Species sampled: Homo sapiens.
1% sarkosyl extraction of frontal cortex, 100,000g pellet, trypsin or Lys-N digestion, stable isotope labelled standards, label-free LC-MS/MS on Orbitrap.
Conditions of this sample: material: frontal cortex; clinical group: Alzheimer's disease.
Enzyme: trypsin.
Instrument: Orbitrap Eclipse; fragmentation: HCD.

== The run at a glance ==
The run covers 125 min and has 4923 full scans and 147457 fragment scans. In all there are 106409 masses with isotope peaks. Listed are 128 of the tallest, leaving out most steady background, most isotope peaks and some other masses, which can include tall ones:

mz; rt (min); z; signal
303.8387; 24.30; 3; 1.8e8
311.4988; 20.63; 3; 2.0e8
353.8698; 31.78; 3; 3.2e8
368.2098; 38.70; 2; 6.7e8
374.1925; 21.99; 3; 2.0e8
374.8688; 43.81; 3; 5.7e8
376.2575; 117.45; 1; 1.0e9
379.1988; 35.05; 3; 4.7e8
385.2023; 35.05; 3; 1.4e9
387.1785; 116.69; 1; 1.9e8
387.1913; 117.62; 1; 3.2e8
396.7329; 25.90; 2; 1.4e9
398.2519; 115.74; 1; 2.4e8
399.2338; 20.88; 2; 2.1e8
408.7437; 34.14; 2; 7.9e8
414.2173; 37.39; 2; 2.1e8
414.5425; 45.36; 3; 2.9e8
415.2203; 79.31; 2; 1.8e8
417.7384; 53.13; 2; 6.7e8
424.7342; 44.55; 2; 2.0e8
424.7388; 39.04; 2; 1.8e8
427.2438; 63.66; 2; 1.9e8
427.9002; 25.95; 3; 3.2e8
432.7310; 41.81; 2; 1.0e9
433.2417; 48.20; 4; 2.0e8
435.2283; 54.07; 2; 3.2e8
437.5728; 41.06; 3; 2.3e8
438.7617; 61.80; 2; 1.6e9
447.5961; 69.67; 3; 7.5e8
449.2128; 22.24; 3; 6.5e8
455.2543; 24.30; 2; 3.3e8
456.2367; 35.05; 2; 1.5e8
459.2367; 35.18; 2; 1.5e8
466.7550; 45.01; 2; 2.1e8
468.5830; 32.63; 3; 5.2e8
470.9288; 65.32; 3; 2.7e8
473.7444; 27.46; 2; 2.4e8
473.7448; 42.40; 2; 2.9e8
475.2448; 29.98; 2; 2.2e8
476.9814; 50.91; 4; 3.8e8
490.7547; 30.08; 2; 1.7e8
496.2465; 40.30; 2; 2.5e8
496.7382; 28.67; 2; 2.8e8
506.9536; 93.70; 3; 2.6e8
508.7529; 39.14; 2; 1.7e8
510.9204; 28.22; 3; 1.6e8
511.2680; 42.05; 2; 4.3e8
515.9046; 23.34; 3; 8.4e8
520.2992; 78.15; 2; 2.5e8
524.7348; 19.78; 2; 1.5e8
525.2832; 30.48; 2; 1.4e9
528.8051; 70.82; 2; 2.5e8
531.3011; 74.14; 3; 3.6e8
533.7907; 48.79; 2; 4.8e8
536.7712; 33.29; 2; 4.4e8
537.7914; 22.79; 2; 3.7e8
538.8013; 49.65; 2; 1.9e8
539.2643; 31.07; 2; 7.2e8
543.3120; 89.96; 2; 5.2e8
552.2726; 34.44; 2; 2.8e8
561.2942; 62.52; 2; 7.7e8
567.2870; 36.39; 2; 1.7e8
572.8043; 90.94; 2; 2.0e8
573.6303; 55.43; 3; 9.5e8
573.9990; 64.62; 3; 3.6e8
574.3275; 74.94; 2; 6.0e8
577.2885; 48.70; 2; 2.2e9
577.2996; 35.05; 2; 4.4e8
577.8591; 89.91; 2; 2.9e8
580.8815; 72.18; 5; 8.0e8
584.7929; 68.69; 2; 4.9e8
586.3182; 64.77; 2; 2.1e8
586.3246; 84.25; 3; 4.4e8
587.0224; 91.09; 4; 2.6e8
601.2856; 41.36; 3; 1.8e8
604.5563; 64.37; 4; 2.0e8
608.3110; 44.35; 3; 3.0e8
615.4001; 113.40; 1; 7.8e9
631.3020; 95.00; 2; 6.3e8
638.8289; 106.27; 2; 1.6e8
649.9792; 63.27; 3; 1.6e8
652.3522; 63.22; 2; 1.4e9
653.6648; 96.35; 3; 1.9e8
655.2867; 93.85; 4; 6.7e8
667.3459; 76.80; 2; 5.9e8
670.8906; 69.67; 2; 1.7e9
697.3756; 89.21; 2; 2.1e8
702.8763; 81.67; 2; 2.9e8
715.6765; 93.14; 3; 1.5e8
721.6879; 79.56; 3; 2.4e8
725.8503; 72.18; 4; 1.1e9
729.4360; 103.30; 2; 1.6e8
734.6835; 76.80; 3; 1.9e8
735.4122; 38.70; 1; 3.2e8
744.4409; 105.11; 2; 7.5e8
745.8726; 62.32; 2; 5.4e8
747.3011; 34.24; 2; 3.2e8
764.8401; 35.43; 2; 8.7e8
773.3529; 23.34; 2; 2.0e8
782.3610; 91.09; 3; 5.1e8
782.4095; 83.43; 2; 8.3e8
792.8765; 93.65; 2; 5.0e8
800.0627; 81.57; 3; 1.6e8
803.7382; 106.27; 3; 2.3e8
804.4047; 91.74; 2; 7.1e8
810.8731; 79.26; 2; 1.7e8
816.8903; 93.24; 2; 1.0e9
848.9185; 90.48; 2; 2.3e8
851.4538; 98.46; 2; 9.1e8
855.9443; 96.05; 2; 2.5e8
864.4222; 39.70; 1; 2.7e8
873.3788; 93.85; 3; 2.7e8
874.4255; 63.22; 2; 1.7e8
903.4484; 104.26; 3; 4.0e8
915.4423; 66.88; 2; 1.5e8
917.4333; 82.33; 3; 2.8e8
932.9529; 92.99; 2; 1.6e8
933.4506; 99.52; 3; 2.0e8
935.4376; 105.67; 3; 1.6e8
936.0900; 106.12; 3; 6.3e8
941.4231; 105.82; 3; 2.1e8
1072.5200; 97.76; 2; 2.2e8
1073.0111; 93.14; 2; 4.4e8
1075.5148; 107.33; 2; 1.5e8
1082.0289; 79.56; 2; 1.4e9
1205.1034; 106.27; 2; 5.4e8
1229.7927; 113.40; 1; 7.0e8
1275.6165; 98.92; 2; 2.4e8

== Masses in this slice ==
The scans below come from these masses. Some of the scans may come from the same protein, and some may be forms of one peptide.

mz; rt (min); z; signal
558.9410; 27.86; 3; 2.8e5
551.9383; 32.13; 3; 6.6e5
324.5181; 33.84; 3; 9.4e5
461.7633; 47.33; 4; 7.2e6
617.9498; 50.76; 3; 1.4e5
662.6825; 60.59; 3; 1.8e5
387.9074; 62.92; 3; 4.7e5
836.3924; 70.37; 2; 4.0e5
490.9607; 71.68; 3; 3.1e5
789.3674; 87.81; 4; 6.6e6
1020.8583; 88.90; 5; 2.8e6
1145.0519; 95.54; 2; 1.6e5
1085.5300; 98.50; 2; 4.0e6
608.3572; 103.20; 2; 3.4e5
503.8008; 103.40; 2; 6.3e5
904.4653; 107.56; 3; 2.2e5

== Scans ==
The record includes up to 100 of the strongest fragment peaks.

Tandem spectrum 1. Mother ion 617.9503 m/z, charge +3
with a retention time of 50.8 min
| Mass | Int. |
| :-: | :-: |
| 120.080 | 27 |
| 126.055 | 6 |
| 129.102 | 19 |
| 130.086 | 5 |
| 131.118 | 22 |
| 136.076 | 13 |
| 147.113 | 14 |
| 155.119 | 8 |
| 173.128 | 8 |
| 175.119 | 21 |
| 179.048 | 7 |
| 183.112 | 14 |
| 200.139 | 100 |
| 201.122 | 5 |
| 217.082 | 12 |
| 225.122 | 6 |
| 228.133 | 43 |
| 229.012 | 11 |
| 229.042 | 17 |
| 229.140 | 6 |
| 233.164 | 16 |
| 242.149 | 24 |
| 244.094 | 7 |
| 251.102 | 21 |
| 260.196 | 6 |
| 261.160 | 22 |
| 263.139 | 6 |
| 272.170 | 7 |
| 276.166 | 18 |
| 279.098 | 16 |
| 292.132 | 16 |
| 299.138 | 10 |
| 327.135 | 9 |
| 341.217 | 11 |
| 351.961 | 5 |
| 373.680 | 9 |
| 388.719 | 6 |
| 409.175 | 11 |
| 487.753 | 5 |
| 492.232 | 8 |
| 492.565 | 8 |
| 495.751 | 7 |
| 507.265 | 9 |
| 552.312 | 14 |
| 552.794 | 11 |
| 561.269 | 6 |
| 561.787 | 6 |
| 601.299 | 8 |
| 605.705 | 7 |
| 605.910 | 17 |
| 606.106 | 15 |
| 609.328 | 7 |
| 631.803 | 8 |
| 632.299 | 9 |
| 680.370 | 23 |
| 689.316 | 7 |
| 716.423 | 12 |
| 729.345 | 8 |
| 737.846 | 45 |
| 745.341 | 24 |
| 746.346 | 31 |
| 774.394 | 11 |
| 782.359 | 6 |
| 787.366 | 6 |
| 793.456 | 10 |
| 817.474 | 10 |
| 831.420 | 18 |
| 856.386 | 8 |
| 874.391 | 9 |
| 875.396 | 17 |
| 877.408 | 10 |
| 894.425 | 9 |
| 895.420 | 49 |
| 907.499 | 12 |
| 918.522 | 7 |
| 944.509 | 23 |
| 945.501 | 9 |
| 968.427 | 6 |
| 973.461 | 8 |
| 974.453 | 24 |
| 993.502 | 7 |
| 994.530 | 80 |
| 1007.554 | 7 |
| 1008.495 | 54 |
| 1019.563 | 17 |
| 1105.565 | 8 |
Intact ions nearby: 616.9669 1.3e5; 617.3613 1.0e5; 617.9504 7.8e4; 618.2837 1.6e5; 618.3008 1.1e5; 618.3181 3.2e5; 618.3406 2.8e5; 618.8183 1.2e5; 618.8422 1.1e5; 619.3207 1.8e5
ID: DYVPDSYRHPDAFGGR
Certainty: 90%
Protein: Protein PRRC2B (PRRC2B, Q5JSZ5)
Peak labels: y13²⁺ = 737.846; imm. F = 120.080; a2 = 251.102; y1 = 175.119; b2 = 279.098; imm. Y = 136.076; y11²⁺ 13C = 632.299; y5 = 507.265; y13³⁺ 13C = 492.565; y11²⁺ = 631.803; y13³⁺ = 492.232; y13-NH3²⁺ = 729.345; y12²⁺ = 689.316; y14²⁺ = 787.366; b13²⁺ = 782.359

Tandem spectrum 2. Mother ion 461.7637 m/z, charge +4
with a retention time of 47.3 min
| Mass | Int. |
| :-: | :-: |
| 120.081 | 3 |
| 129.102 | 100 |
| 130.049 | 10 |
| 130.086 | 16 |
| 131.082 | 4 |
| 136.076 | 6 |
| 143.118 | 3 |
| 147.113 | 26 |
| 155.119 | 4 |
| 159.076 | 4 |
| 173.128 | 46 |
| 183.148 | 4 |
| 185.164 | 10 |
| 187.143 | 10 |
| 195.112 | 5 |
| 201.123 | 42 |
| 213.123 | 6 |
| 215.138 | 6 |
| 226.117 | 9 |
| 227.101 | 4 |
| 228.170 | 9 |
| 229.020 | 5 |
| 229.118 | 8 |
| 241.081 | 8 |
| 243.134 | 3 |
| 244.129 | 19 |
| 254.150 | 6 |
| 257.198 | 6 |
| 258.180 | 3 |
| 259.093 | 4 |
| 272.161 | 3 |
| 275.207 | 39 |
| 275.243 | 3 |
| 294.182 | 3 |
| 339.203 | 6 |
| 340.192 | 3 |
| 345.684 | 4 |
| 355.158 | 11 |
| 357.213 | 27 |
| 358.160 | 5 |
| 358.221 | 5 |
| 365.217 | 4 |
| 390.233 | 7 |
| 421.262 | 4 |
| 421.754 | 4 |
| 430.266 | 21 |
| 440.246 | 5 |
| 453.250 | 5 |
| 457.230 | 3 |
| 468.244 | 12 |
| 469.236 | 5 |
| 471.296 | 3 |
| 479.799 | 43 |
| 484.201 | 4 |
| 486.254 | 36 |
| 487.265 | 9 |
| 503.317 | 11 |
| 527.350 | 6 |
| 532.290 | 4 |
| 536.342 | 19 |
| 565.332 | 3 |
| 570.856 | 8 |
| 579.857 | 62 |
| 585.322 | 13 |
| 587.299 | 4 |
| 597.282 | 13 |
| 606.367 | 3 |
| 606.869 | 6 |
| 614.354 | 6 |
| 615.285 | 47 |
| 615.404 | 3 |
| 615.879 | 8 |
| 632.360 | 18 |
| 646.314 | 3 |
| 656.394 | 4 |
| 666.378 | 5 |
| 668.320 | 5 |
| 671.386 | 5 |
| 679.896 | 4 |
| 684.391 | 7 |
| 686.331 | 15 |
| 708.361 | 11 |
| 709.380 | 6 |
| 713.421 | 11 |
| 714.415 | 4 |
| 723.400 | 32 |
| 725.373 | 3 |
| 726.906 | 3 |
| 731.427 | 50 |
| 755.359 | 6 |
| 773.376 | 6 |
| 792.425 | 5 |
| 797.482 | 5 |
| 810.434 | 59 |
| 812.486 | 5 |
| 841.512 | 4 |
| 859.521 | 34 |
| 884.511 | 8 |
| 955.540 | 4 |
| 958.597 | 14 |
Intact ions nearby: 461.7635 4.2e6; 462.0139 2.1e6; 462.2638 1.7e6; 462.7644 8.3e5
ID: ELFPLLFKVAFM(ox)DKK at M+2
Certainty: 45%
Close rivals: something unlisted [55%]
Protein: Leucine-rich repeat-containing protein 14 (LRRC14, Q15048), if the peptide is right
Peak labels: y1-H2O = 129.102; y2 = 275.207; y1 = 147.113; y1-NH3 = 130.086; b6 = 713.421; y3 = 390.233; a2 = 215.138; y2-H2O = 257.198; y2-NH3 = 258.180; b12²⁺ = 726.906; imm. F = 120.081; b2 = 243.134

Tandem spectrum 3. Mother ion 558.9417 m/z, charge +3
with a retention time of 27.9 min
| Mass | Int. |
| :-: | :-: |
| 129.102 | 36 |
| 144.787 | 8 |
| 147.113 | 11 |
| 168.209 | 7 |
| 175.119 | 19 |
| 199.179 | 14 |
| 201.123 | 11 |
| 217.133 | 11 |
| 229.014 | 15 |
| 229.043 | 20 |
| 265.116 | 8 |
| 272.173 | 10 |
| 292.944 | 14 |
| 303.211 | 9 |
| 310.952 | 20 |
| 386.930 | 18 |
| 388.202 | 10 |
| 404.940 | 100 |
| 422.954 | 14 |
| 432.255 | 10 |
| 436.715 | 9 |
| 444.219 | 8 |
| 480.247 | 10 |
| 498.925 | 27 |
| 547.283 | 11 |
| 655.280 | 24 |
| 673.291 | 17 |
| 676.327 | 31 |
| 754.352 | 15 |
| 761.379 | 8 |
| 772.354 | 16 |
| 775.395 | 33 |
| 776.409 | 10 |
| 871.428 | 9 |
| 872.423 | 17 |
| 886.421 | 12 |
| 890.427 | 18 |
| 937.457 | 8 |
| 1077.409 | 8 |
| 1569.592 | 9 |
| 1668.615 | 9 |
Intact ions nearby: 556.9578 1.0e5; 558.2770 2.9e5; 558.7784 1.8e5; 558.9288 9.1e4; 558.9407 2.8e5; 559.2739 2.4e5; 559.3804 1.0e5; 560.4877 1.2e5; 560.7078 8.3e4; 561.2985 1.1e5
ID: EYHSVGVQVEDEKR
Certainty: 99%
Protein: Disks large-associated protein 2 (DLGAP2, Q9P1A6)
Peak labels: y6 = 775.395; y5 = 676.327; b6-H2O = 655.280; y1 = 175.119; b6 = 673.291; b7 = 772.354; b7-H2O = 754.352; y7-NH3 = 886.421; y4 = 547.283; y6²⁺ = 388.202; y3 = 432.255; y2 = 303.211; a2 = 265.116

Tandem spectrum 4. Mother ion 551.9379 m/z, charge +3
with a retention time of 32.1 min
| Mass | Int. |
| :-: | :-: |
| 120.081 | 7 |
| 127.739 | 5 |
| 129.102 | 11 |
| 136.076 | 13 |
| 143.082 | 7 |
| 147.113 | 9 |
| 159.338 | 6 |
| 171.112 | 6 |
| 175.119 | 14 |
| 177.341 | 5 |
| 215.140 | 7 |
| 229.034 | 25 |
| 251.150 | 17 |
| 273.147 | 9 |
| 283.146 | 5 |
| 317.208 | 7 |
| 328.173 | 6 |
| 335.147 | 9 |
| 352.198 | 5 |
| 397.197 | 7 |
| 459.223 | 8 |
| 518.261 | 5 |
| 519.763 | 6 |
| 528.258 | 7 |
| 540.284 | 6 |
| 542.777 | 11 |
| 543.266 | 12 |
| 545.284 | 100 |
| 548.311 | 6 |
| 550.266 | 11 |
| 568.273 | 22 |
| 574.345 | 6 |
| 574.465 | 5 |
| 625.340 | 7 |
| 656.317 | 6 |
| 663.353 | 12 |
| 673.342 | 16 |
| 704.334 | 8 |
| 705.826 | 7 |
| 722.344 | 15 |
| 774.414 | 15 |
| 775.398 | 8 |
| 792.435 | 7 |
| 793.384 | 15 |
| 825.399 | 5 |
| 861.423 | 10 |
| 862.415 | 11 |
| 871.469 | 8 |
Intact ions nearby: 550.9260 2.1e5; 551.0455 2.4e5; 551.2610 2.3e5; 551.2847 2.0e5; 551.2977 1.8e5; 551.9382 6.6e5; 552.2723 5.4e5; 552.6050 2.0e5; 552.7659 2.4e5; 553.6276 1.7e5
ID: LHTSEPGASTQPLC(cam)R
Certainty: 99%
Protein: Leucine-rich repeat-containing protein 14 (LRRC14, Q15048)
Peak labels: y4 = 545.284; b5 = 568.273; b2 = 251.150; y5 = 673.342; b8 = 793.384; b7 = 722.344; y1 = 175.119; b5-H2O = 550.266; b9-H2O = 862.415; y7 = 861.423; y2 = 335.147; y4²⁺ = 273.147; b7-H2O = 704.334; y4-NH3 = 528.258; b8²⁺ = 397.197; y5-NH3 = 656.317; b3 = 352.198

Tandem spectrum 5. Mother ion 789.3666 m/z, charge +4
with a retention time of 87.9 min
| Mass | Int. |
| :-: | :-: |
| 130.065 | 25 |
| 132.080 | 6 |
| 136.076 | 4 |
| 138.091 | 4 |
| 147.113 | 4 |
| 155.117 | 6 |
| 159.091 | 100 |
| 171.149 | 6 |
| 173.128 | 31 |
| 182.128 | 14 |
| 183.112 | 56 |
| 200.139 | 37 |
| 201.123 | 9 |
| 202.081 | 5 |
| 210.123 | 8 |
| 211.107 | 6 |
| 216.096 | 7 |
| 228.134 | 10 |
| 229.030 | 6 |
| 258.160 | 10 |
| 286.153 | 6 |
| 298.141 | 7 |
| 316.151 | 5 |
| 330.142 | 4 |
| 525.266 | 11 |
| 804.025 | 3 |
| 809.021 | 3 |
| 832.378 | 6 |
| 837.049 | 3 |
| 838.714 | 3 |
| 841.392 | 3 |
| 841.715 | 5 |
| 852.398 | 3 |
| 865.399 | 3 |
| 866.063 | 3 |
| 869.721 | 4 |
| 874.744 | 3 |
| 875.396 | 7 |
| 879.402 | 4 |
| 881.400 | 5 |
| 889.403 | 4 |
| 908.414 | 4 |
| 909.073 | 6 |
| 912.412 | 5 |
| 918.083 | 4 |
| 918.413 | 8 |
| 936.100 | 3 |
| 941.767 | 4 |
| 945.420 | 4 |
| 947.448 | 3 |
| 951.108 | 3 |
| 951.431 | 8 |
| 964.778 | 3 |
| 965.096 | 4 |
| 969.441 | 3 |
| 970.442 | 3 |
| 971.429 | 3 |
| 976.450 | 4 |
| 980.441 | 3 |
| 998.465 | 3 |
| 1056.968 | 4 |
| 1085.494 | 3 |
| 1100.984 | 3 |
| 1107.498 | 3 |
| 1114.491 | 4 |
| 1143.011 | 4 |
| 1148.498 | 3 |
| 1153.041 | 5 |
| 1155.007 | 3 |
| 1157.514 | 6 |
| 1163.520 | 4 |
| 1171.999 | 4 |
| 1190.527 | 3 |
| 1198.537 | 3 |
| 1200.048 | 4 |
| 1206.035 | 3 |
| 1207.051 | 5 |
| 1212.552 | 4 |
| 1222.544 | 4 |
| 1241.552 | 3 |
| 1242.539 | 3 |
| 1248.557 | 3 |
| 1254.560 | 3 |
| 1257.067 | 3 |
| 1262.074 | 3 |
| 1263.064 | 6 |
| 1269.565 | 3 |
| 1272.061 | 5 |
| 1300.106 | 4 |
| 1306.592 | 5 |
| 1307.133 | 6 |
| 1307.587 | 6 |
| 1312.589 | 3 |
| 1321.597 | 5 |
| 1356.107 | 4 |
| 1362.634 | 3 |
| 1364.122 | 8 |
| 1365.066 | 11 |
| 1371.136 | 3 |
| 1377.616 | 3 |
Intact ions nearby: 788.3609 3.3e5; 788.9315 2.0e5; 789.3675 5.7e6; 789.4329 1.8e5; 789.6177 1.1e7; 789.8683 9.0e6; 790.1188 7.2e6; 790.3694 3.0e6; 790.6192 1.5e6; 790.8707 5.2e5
ID: none found

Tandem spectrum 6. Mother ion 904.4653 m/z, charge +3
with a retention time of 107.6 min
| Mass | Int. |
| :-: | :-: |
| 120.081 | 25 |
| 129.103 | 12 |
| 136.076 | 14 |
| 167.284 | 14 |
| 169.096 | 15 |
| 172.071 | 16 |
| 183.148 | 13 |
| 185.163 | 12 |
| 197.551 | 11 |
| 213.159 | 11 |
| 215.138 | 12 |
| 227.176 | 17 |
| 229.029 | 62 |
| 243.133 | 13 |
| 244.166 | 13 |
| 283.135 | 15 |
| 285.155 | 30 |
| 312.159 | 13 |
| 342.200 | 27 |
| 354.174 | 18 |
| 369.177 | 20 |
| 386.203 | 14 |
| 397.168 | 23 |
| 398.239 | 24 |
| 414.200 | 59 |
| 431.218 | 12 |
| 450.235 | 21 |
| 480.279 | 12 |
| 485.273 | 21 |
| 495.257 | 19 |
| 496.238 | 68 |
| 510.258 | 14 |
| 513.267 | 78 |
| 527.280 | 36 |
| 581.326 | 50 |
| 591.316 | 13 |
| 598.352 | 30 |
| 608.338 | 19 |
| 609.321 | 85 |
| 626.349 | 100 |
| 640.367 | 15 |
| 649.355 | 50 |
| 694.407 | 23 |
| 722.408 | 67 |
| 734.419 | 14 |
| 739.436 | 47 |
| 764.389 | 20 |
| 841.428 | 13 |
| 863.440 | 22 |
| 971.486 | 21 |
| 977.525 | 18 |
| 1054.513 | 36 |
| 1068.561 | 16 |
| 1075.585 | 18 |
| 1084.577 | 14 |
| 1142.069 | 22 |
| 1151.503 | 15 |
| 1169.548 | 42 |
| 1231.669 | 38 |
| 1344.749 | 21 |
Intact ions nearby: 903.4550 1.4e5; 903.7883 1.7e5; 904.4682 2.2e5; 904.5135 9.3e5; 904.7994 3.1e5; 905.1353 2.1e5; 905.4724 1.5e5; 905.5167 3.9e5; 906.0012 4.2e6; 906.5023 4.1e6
ID: DFVDHIDLVDPVDGVVLVDPEYLK
Certainty: 90%
Protein: Beta-arrestin-1 (ARRB1, P49407)
Peak labels: y5 = 649.355; b10 = 1169.548; y11 = 1231.669; b9 = 1054.513; imm. F = 120.081; y7 = 863.440; y6 = 764.389; y9 = 1075.585; imm. Y = 136.076; y1-H2O = 129.103

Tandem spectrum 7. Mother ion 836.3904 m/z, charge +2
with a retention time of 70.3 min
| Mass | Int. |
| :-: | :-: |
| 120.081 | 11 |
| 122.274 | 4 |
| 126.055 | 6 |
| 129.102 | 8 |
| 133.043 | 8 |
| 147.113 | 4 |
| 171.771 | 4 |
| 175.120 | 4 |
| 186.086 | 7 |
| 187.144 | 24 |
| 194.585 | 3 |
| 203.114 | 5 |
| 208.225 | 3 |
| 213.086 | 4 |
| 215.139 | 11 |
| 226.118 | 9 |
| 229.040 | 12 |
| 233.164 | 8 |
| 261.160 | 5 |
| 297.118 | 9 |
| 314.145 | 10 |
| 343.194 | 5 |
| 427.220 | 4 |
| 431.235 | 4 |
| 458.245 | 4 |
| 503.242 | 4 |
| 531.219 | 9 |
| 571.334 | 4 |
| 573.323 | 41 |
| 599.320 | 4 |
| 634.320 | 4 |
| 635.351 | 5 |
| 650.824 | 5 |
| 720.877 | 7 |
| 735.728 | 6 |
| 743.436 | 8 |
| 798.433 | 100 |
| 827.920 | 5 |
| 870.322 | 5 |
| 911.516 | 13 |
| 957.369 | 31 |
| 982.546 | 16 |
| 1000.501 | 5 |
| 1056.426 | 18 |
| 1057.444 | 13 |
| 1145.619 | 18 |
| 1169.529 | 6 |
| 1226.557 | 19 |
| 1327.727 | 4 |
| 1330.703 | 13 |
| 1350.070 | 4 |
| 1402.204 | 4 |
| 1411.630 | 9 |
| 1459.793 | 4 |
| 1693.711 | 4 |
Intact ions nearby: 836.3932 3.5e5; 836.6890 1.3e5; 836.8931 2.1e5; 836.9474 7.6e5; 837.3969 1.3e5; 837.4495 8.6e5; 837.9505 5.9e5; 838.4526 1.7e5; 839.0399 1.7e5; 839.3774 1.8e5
ID: LFGQGLVSEC(cam)NYER
Certainty: 90%
Protein: Cholesterol 24-hydroxylase (CYP46A1, Q9Y6A2)
Peak labels: y7 = 957.369; y10 = 1226.557; imm. F = 120.081; y12 = 1411.630; a2 = 233.164; imm. C(cam) = 133.043; y9 = 1169.529; b2 = 261.160; b6-NH3 = 599.320; y1 = 175.120

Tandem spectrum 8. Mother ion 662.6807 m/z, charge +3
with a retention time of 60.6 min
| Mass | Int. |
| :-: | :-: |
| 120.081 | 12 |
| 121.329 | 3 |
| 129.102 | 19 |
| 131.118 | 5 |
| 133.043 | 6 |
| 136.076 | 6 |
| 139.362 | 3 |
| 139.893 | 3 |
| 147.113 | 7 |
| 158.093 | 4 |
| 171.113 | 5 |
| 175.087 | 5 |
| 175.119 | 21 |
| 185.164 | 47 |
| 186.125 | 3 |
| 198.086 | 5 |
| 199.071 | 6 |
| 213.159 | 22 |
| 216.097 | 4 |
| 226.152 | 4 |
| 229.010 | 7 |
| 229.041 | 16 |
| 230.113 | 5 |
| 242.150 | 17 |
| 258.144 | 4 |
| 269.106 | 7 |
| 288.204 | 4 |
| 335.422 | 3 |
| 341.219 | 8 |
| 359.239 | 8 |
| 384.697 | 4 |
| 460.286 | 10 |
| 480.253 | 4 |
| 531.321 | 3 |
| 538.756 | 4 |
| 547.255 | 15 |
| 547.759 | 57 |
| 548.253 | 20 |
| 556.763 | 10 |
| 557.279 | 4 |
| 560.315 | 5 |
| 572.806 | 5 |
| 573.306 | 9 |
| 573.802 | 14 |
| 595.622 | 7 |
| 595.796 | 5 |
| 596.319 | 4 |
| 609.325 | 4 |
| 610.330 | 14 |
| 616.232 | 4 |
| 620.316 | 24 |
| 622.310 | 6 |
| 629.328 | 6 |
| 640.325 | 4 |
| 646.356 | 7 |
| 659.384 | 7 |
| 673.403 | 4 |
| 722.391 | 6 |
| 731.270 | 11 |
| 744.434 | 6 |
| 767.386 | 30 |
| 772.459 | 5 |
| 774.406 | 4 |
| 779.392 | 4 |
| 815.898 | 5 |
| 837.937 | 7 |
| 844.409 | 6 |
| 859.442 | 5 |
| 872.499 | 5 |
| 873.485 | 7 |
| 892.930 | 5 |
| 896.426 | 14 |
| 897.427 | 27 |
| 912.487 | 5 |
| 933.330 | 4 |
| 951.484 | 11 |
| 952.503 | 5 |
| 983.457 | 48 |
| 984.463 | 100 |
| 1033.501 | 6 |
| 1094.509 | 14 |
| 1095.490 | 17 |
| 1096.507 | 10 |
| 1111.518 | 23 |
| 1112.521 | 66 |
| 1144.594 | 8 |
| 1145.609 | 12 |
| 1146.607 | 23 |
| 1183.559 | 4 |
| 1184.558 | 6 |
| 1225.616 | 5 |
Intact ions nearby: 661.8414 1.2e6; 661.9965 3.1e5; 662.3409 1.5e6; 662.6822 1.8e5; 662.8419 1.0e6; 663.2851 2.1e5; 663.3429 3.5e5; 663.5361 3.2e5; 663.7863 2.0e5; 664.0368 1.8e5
ID: TPLTQGLELC(cam)VQNEQKK
Certainty: 90%
Protein: Protein TASOR 2 (TASOR2, Q5VWN6)
Peak labels: y9 = 1146.607; y1-H2O = 129.102; y9²⁺ = 573.802; y7 = 873.485; y14²⁺ = 837.937; y5 = 646.356; y1 = 147.113; y5-NH3 = 629.328; y8 = 1033.501; imm. C(cam) = 133.043; a2 = 171.113; y4-NH3²⁺ = 258.144; y6 = 774.406

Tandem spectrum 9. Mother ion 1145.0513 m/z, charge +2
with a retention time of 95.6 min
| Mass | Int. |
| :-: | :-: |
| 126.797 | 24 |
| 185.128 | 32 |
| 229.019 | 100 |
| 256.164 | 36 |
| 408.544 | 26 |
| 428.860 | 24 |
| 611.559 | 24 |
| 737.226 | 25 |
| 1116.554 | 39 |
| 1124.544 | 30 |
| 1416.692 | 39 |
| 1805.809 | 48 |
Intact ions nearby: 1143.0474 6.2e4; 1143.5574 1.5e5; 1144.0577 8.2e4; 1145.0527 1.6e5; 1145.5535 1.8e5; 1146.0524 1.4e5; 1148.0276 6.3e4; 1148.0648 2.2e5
ID: ALALDPYEEYFTTGSAEGNIK
Certainty: 90%
Protein: DmX-like protein 2 (DMXL2, Q8TDJ6)
Peak labels: y16 = 1805.809; b3 = 256.164; b2 = 185.128; y11 = 1124.544

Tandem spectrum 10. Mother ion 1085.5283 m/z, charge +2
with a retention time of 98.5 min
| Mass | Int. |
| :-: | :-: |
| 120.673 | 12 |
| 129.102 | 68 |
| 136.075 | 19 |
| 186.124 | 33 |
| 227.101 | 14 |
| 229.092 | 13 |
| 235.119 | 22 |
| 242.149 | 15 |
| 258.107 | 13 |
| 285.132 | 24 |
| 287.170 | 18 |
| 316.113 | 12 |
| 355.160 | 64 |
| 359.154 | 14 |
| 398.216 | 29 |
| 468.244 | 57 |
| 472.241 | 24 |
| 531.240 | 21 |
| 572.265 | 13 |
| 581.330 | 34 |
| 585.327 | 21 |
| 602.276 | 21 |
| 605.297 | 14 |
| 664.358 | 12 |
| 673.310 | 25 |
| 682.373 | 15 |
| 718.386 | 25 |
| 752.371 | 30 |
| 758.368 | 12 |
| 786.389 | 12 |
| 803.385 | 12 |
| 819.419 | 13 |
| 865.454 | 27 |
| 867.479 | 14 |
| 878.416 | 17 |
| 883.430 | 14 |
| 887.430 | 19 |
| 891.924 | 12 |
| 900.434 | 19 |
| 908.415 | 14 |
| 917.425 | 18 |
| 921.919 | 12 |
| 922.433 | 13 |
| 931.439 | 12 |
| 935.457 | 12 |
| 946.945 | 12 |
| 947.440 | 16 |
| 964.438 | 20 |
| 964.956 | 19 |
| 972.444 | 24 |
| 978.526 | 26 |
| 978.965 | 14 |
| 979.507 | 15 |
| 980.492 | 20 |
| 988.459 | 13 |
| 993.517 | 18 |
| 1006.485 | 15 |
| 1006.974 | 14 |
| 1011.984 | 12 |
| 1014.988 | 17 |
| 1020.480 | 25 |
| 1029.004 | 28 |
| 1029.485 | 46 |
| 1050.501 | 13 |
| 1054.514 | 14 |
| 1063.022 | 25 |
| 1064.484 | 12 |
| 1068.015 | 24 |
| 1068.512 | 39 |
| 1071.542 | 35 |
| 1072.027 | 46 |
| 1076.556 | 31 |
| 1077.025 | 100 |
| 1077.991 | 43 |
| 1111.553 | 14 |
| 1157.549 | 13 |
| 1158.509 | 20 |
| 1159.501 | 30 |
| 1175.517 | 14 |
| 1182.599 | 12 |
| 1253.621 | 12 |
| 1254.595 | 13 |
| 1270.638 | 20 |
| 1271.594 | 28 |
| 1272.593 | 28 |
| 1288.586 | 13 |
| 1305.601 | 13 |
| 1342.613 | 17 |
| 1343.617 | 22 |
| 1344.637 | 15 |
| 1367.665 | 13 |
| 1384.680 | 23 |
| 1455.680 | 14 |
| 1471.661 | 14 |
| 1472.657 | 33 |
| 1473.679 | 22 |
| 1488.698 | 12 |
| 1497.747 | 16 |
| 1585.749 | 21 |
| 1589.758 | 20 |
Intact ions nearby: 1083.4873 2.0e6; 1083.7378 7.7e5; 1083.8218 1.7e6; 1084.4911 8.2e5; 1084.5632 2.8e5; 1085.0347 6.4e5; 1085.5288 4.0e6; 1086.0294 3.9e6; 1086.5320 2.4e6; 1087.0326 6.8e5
ID: not identified
Seems to contain ions of: ITEQLIEAINNGDFEAYTK, 2+, precursor 1085.04. Ions: b4 = 472.241; b5 = 585.327; y6 = 758.368; y10 = 1158.509; y11 = 1271.594; y13 = 1471.661

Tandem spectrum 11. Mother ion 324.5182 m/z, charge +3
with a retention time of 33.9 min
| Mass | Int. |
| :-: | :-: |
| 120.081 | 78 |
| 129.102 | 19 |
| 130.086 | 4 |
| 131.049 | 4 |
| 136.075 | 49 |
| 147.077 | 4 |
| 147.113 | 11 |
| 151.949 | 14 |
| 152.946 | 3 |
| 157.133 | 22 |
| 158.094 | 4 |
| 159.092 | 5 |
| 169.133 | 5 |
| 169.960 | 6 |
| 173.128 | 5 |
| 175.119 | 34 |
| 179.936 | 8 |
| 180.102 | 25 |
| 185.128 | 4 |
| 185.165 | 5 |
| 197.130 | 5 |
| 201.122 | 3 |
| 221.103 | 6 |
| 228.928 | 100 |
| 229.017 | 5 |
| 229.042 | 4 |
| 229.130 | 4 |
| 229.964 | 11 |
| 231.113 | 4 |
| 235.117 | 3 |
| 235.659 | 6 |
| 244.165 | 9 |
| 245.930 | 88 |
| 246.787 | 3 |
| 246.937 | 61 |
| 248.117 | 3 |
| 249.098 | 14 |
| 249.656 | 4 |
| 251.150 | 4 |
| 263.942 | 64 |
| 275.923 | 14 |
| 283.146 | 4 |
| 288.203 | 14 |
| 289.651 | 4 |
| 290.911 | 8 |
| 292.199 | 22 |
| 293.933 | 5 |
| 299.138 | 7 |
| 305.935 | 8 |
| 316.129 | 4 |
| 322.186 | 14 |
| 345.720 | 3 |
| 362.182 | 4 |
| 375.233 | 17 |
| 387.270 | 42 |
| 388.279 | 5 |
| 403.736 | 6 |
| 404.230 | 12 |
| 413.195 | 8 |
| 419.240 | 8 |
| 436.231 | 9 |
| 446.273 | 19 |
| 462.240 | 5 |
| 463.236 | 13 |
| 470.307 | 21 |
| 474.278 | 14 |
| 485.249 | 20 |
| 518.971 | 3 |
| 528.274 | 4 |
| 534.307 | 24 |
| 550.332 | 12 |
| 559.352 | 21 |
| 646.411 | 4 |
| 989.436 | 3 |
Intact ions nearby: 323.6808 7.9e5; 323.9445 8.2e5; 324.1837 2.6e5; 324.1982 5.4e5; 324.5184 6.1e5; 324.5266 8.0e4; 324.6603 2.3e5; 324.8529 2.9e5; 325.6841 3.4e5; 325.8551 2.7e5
ID: FQHLASLR
Certainty: 98%
Protein: Leucine-rich repeat-containing protein 14 (LRRC14, Q15048)
Peak labels: imm. F = 120.081; y1 = 175.119; y5 = 559.352; y4 = 446.273; y3 = 375.233; y2 = 288.203; y7-NH3²⁺ = 404.230; b3 = 413.195; y7-H2O²⁺ = 403.736; y1-NH3 = 158.094

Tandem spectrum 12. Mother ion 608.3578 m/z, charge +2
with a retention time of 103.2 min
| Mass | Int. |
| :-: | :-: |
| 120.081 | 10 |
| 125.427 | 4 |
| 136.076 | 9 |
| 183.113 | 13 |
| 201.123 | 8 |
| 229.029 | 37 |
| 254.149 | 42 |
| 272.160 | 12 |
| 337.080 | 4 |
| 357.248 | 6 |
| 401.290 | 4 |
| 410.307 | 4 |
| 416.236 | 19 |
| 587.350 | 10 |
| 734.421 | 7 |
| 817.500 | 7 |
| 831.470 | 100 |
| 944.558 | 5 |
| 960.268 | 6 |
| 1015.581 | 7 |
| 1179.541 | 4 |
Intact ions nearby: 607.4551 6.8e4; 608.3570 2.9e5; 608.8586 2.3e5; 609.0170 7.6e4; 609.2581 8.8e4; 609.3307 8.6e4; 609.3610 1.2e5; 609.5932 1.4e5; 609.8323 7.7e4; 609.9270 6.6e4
ID: LSALPFADILR
Certainty: 99%
Protein: Signal transducer and activator of transcription 4 (STAT4, Q14765)
Peak labels: y7 = 831.470; b3-H2O = 254.149; y7²⁺ = 416.236; b2-H2O = 183.113; b3 = 272.160; imm. F = 120.081; y5 = 587.350; b2 = 201.123; y6 = 734.421; y9 = 1015.581; y8 = 944.558; y3 = 401.290

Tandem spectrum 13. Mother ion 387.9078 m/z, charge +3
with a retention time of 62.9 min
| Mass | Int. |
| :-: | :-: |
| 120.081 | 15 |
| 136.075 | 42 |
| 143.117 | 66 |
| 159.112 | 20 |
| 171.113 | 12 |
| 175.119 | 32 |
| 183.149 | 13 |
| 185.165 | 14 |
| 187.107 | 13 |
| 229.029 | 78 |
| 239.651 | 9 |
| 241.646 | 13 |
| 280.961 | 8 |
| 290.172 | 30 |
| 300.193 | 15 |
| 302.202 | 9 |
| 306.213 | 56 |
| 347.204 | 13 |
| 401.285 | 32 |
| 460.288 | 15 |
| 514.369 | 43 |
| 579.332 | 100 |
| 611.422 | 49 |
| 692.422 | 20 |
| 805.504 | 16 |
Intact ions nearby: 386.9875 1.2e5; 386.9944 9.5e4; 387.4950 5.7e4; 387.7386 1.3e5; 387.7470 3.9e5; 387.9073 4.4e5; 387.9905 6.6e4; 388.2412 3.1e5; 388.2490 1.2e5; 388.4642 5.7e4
ID: GLSVIIPHVAR
Certainty: 99%
Protein: Leucine-rich repeat-containing protein 14 (LRRC14, Q15048)
Peak labels: y5 = 579.332; a2 = 143.117; y1 = 175.119; y5²⁺ = 290.172; y6 = 692.422; y7 = 805.504; LSV internal = 300.193; y4²⁺ = 241.646; b2 = 171.113

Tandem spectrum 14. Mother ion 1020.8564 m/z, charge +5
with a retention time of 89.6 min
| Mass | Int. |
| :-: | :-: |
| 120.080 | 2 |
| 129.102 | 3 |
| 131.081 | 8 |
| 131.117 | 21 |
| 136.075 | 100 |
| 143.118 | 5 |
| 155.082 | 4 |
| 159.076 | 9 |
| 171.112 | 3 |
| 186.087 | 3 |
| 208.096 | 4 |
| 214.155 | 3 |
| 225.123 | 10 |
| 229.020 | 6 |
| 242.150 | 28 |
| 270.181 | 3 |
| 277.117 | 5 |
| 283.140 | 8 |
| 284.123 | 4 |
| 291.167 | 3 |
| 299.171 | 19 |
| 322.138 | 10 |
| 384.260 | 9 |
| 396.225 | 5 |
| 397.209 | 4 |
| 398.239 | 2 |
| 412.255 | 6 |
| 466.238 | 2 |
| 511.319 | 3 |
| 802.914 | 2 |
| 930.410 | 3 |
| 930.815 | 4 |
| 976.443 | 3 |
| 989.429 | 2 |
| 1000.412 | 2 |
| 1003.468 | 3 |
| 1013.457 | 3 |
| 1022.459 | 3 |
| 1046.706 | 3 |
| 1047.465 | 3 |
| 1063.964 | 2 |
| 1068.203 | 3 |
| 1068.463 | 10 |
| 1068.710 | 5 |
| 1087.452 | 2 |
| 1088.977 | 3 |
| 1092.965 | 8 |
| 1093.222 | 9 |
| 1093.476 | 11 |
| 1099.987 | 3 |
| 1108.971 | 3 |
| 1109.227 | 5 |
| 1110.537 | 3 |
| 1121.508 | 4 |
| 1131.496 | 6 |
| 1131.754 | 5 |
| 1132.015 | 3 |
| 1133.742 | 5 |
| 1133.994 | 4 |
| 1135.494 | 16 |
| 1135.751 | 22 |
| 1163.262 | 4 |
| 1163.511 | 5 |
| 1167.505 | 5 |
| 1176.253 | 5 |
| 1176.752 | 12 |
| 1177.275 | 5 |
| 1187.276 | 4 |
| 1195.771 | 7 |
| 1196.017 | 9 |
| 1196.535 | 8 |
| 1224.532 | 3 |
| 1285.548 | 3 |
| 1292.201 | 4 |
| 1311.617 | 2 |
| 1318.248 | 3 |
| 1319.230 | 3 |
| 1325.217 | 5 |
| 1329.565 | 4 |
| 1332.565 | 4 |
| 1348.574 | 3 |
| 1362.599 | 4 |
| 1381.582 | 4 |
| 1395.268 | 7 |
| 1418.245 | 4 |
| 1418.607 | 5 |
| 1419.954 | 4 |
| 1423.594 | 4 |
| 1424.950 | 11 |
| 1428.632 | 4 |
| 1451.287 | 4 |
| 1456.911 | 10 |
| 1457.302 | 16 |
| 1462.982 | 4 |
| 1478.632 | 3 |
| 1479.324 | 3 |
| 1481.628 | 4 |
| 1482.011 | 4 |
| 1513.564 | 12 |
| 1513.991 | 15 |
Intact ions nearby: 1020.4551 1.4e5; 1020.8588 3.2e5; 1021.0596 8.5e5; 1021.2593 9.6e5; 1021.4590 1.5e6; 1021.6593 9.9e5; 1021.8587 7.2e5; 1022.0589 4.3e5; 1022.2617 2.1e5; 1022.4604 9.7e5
ID: unassigned

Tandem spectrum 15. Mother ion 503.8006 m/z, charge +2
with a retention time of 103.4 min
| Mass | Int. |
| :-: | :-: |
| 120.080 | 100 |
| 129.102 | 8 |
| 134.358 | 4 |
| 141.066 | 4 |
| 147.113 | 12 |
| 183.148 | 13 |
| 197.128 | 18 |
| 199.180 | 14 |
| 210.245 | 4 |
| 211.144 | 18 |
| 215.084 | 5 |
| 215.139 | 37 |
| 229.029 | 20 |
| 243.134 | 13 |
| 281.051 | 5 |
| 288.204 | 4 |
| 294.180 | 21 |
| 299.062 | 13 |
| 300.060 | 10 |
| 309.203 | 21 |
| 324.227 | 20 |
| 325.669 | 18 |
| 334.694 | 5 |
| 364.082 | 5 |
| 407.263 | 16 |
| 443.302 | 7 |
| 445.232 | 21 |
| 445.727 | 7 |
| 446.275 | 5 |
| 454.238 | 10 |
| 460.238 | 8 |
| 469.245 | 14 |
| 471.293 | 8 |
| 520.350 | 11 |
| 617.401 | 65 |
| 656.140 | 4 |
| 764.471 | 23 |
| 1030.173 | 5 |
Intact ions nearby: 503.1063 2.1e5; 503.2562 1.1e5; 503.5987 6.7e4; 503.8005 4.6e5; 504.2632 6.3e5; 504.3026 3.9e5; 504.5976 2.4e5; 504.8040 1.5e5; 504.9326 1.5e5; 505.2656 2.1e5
ID: ELFPLLFK
Certainty: 99%
Protein: Leucine-rich repeat-containing protein 14 (LRRC14, Q15048)
Peak labels: imm. F = 120.080; y5 = 617.401; a2 = 215.139; y6 = 764.471; y5²⁺ = 309.203; y2 = 294.180; PLL internal = 324.227; PL internal = 211.144; y3 = 407.263; b4-H2O = 469.245; b2 = 243.134; PL-CO internal = 183.148; y1 = 147.113; y4 = 520.350; y1-H2O = 129.102; LFPL internal = 471.293

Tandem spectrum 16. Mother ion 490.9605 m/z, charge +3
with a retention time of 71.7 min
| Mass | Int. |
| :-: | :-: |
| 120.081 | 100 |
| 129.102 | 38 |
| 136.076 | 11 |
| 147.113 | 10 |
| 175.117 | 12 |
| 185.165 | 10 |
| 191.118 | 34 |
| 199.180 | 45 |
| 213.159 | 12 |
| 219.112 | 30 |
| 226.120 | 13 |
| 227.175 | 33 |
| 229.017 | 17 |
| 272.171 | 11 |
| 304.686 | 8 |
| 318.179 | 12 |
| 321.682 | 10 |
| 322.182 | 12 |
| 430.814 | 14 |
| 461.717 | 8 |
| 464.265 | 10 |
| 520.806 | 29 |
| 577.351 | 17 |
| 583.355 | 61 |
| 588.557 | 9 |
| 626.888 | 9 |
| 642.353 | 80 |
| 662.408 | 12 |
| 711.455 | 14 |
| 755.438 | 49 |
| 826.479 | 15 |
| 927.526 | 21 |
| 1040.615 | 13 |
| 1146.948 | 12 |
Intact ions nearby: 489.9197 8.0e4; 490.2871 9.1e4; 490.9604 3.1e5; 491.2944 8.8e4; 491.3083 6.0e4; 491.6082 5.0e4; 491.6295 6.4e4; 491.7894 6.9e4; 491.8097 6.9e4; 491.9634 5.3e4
ID: FAVLLTDKPTIPR
Certainty: 99%
Protein: Protein TASOR 2 (TASOR2, Q5VWN6)
Peak labels: imm. F = 120.081; y5 = 583.355; LL-CO internal = 199.180; a2 = 191.118; LL internal = 227.175; b2 = 219.112; y9²⁺ = 520.806; y8 = 927.526; y10²⁺ = 577.351; y7 = 826.479; y6 = 711.455; y9 = 1040.615; y12²⁺ = 662.408; b3 = 318.179; VL internal = 213.159; y1 = 175.117; y2 = 272.171; VL-CO internal = 185.165; y8²⁺ = 464.265; y11²⁺ = 626.888

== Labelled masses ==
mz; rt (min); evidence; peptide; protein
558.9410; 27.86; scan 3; EYHSVGVQVEDEKR; DLGAP2
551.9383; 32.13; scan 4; LHTSEPGASTQPLC(cam)R; LRRC14
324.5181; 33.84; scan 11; FQHLASLR; LRRC14
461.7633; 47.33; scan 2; ELFPLLFKVAFM(ox)DKK at M+2 (only a guess); LRRC14, if the peptide is right
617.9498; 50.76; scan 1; DYVPDSYRHPDAFGGR; PRRC2B
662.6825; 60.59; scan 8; TPLTQGLELC(cam)VQNEQKK; TASOR2
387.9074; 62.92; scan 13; GLSVIIPHVAR; LRRC14
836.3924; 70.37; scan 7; LFGQGLVSEC(cam)NYER; CYP46A1
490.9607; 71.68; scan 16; FAVLLTDKPTIPR; TASOR2
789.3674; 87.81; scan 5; no label; -
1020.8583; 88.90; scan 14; no label; -
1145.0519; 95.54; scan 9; ALALDPYEEYFTTGSAEGNIK; DMXL2
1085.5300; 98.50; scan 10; no label; -
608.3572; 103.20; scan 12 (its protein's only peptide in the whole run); LSALPFADILR; STAT4 (rests on one peptide)
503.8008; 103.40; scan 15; ELFPLLFK; LRRC14
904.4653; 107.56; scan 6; DFVDHIDLVDPVDGVVLVDPEYLK; ARRB1

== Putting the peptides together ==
- Scans 4, 11, 13 and 15: 4 peptides of Leucine-rich repeat-containing protein 14 (LRRC14, Q15048). These scans cover residues 29-36, 96-110 and 236-254 of its 493 residues. Scan 2 may belong here too.
- Scans 8 and 16: 2 peptides of Protein TASOR 2 (TASOR2, Q5VWN6). These scans cover residues 880-896 and 2386-2398 of its 2430 residues.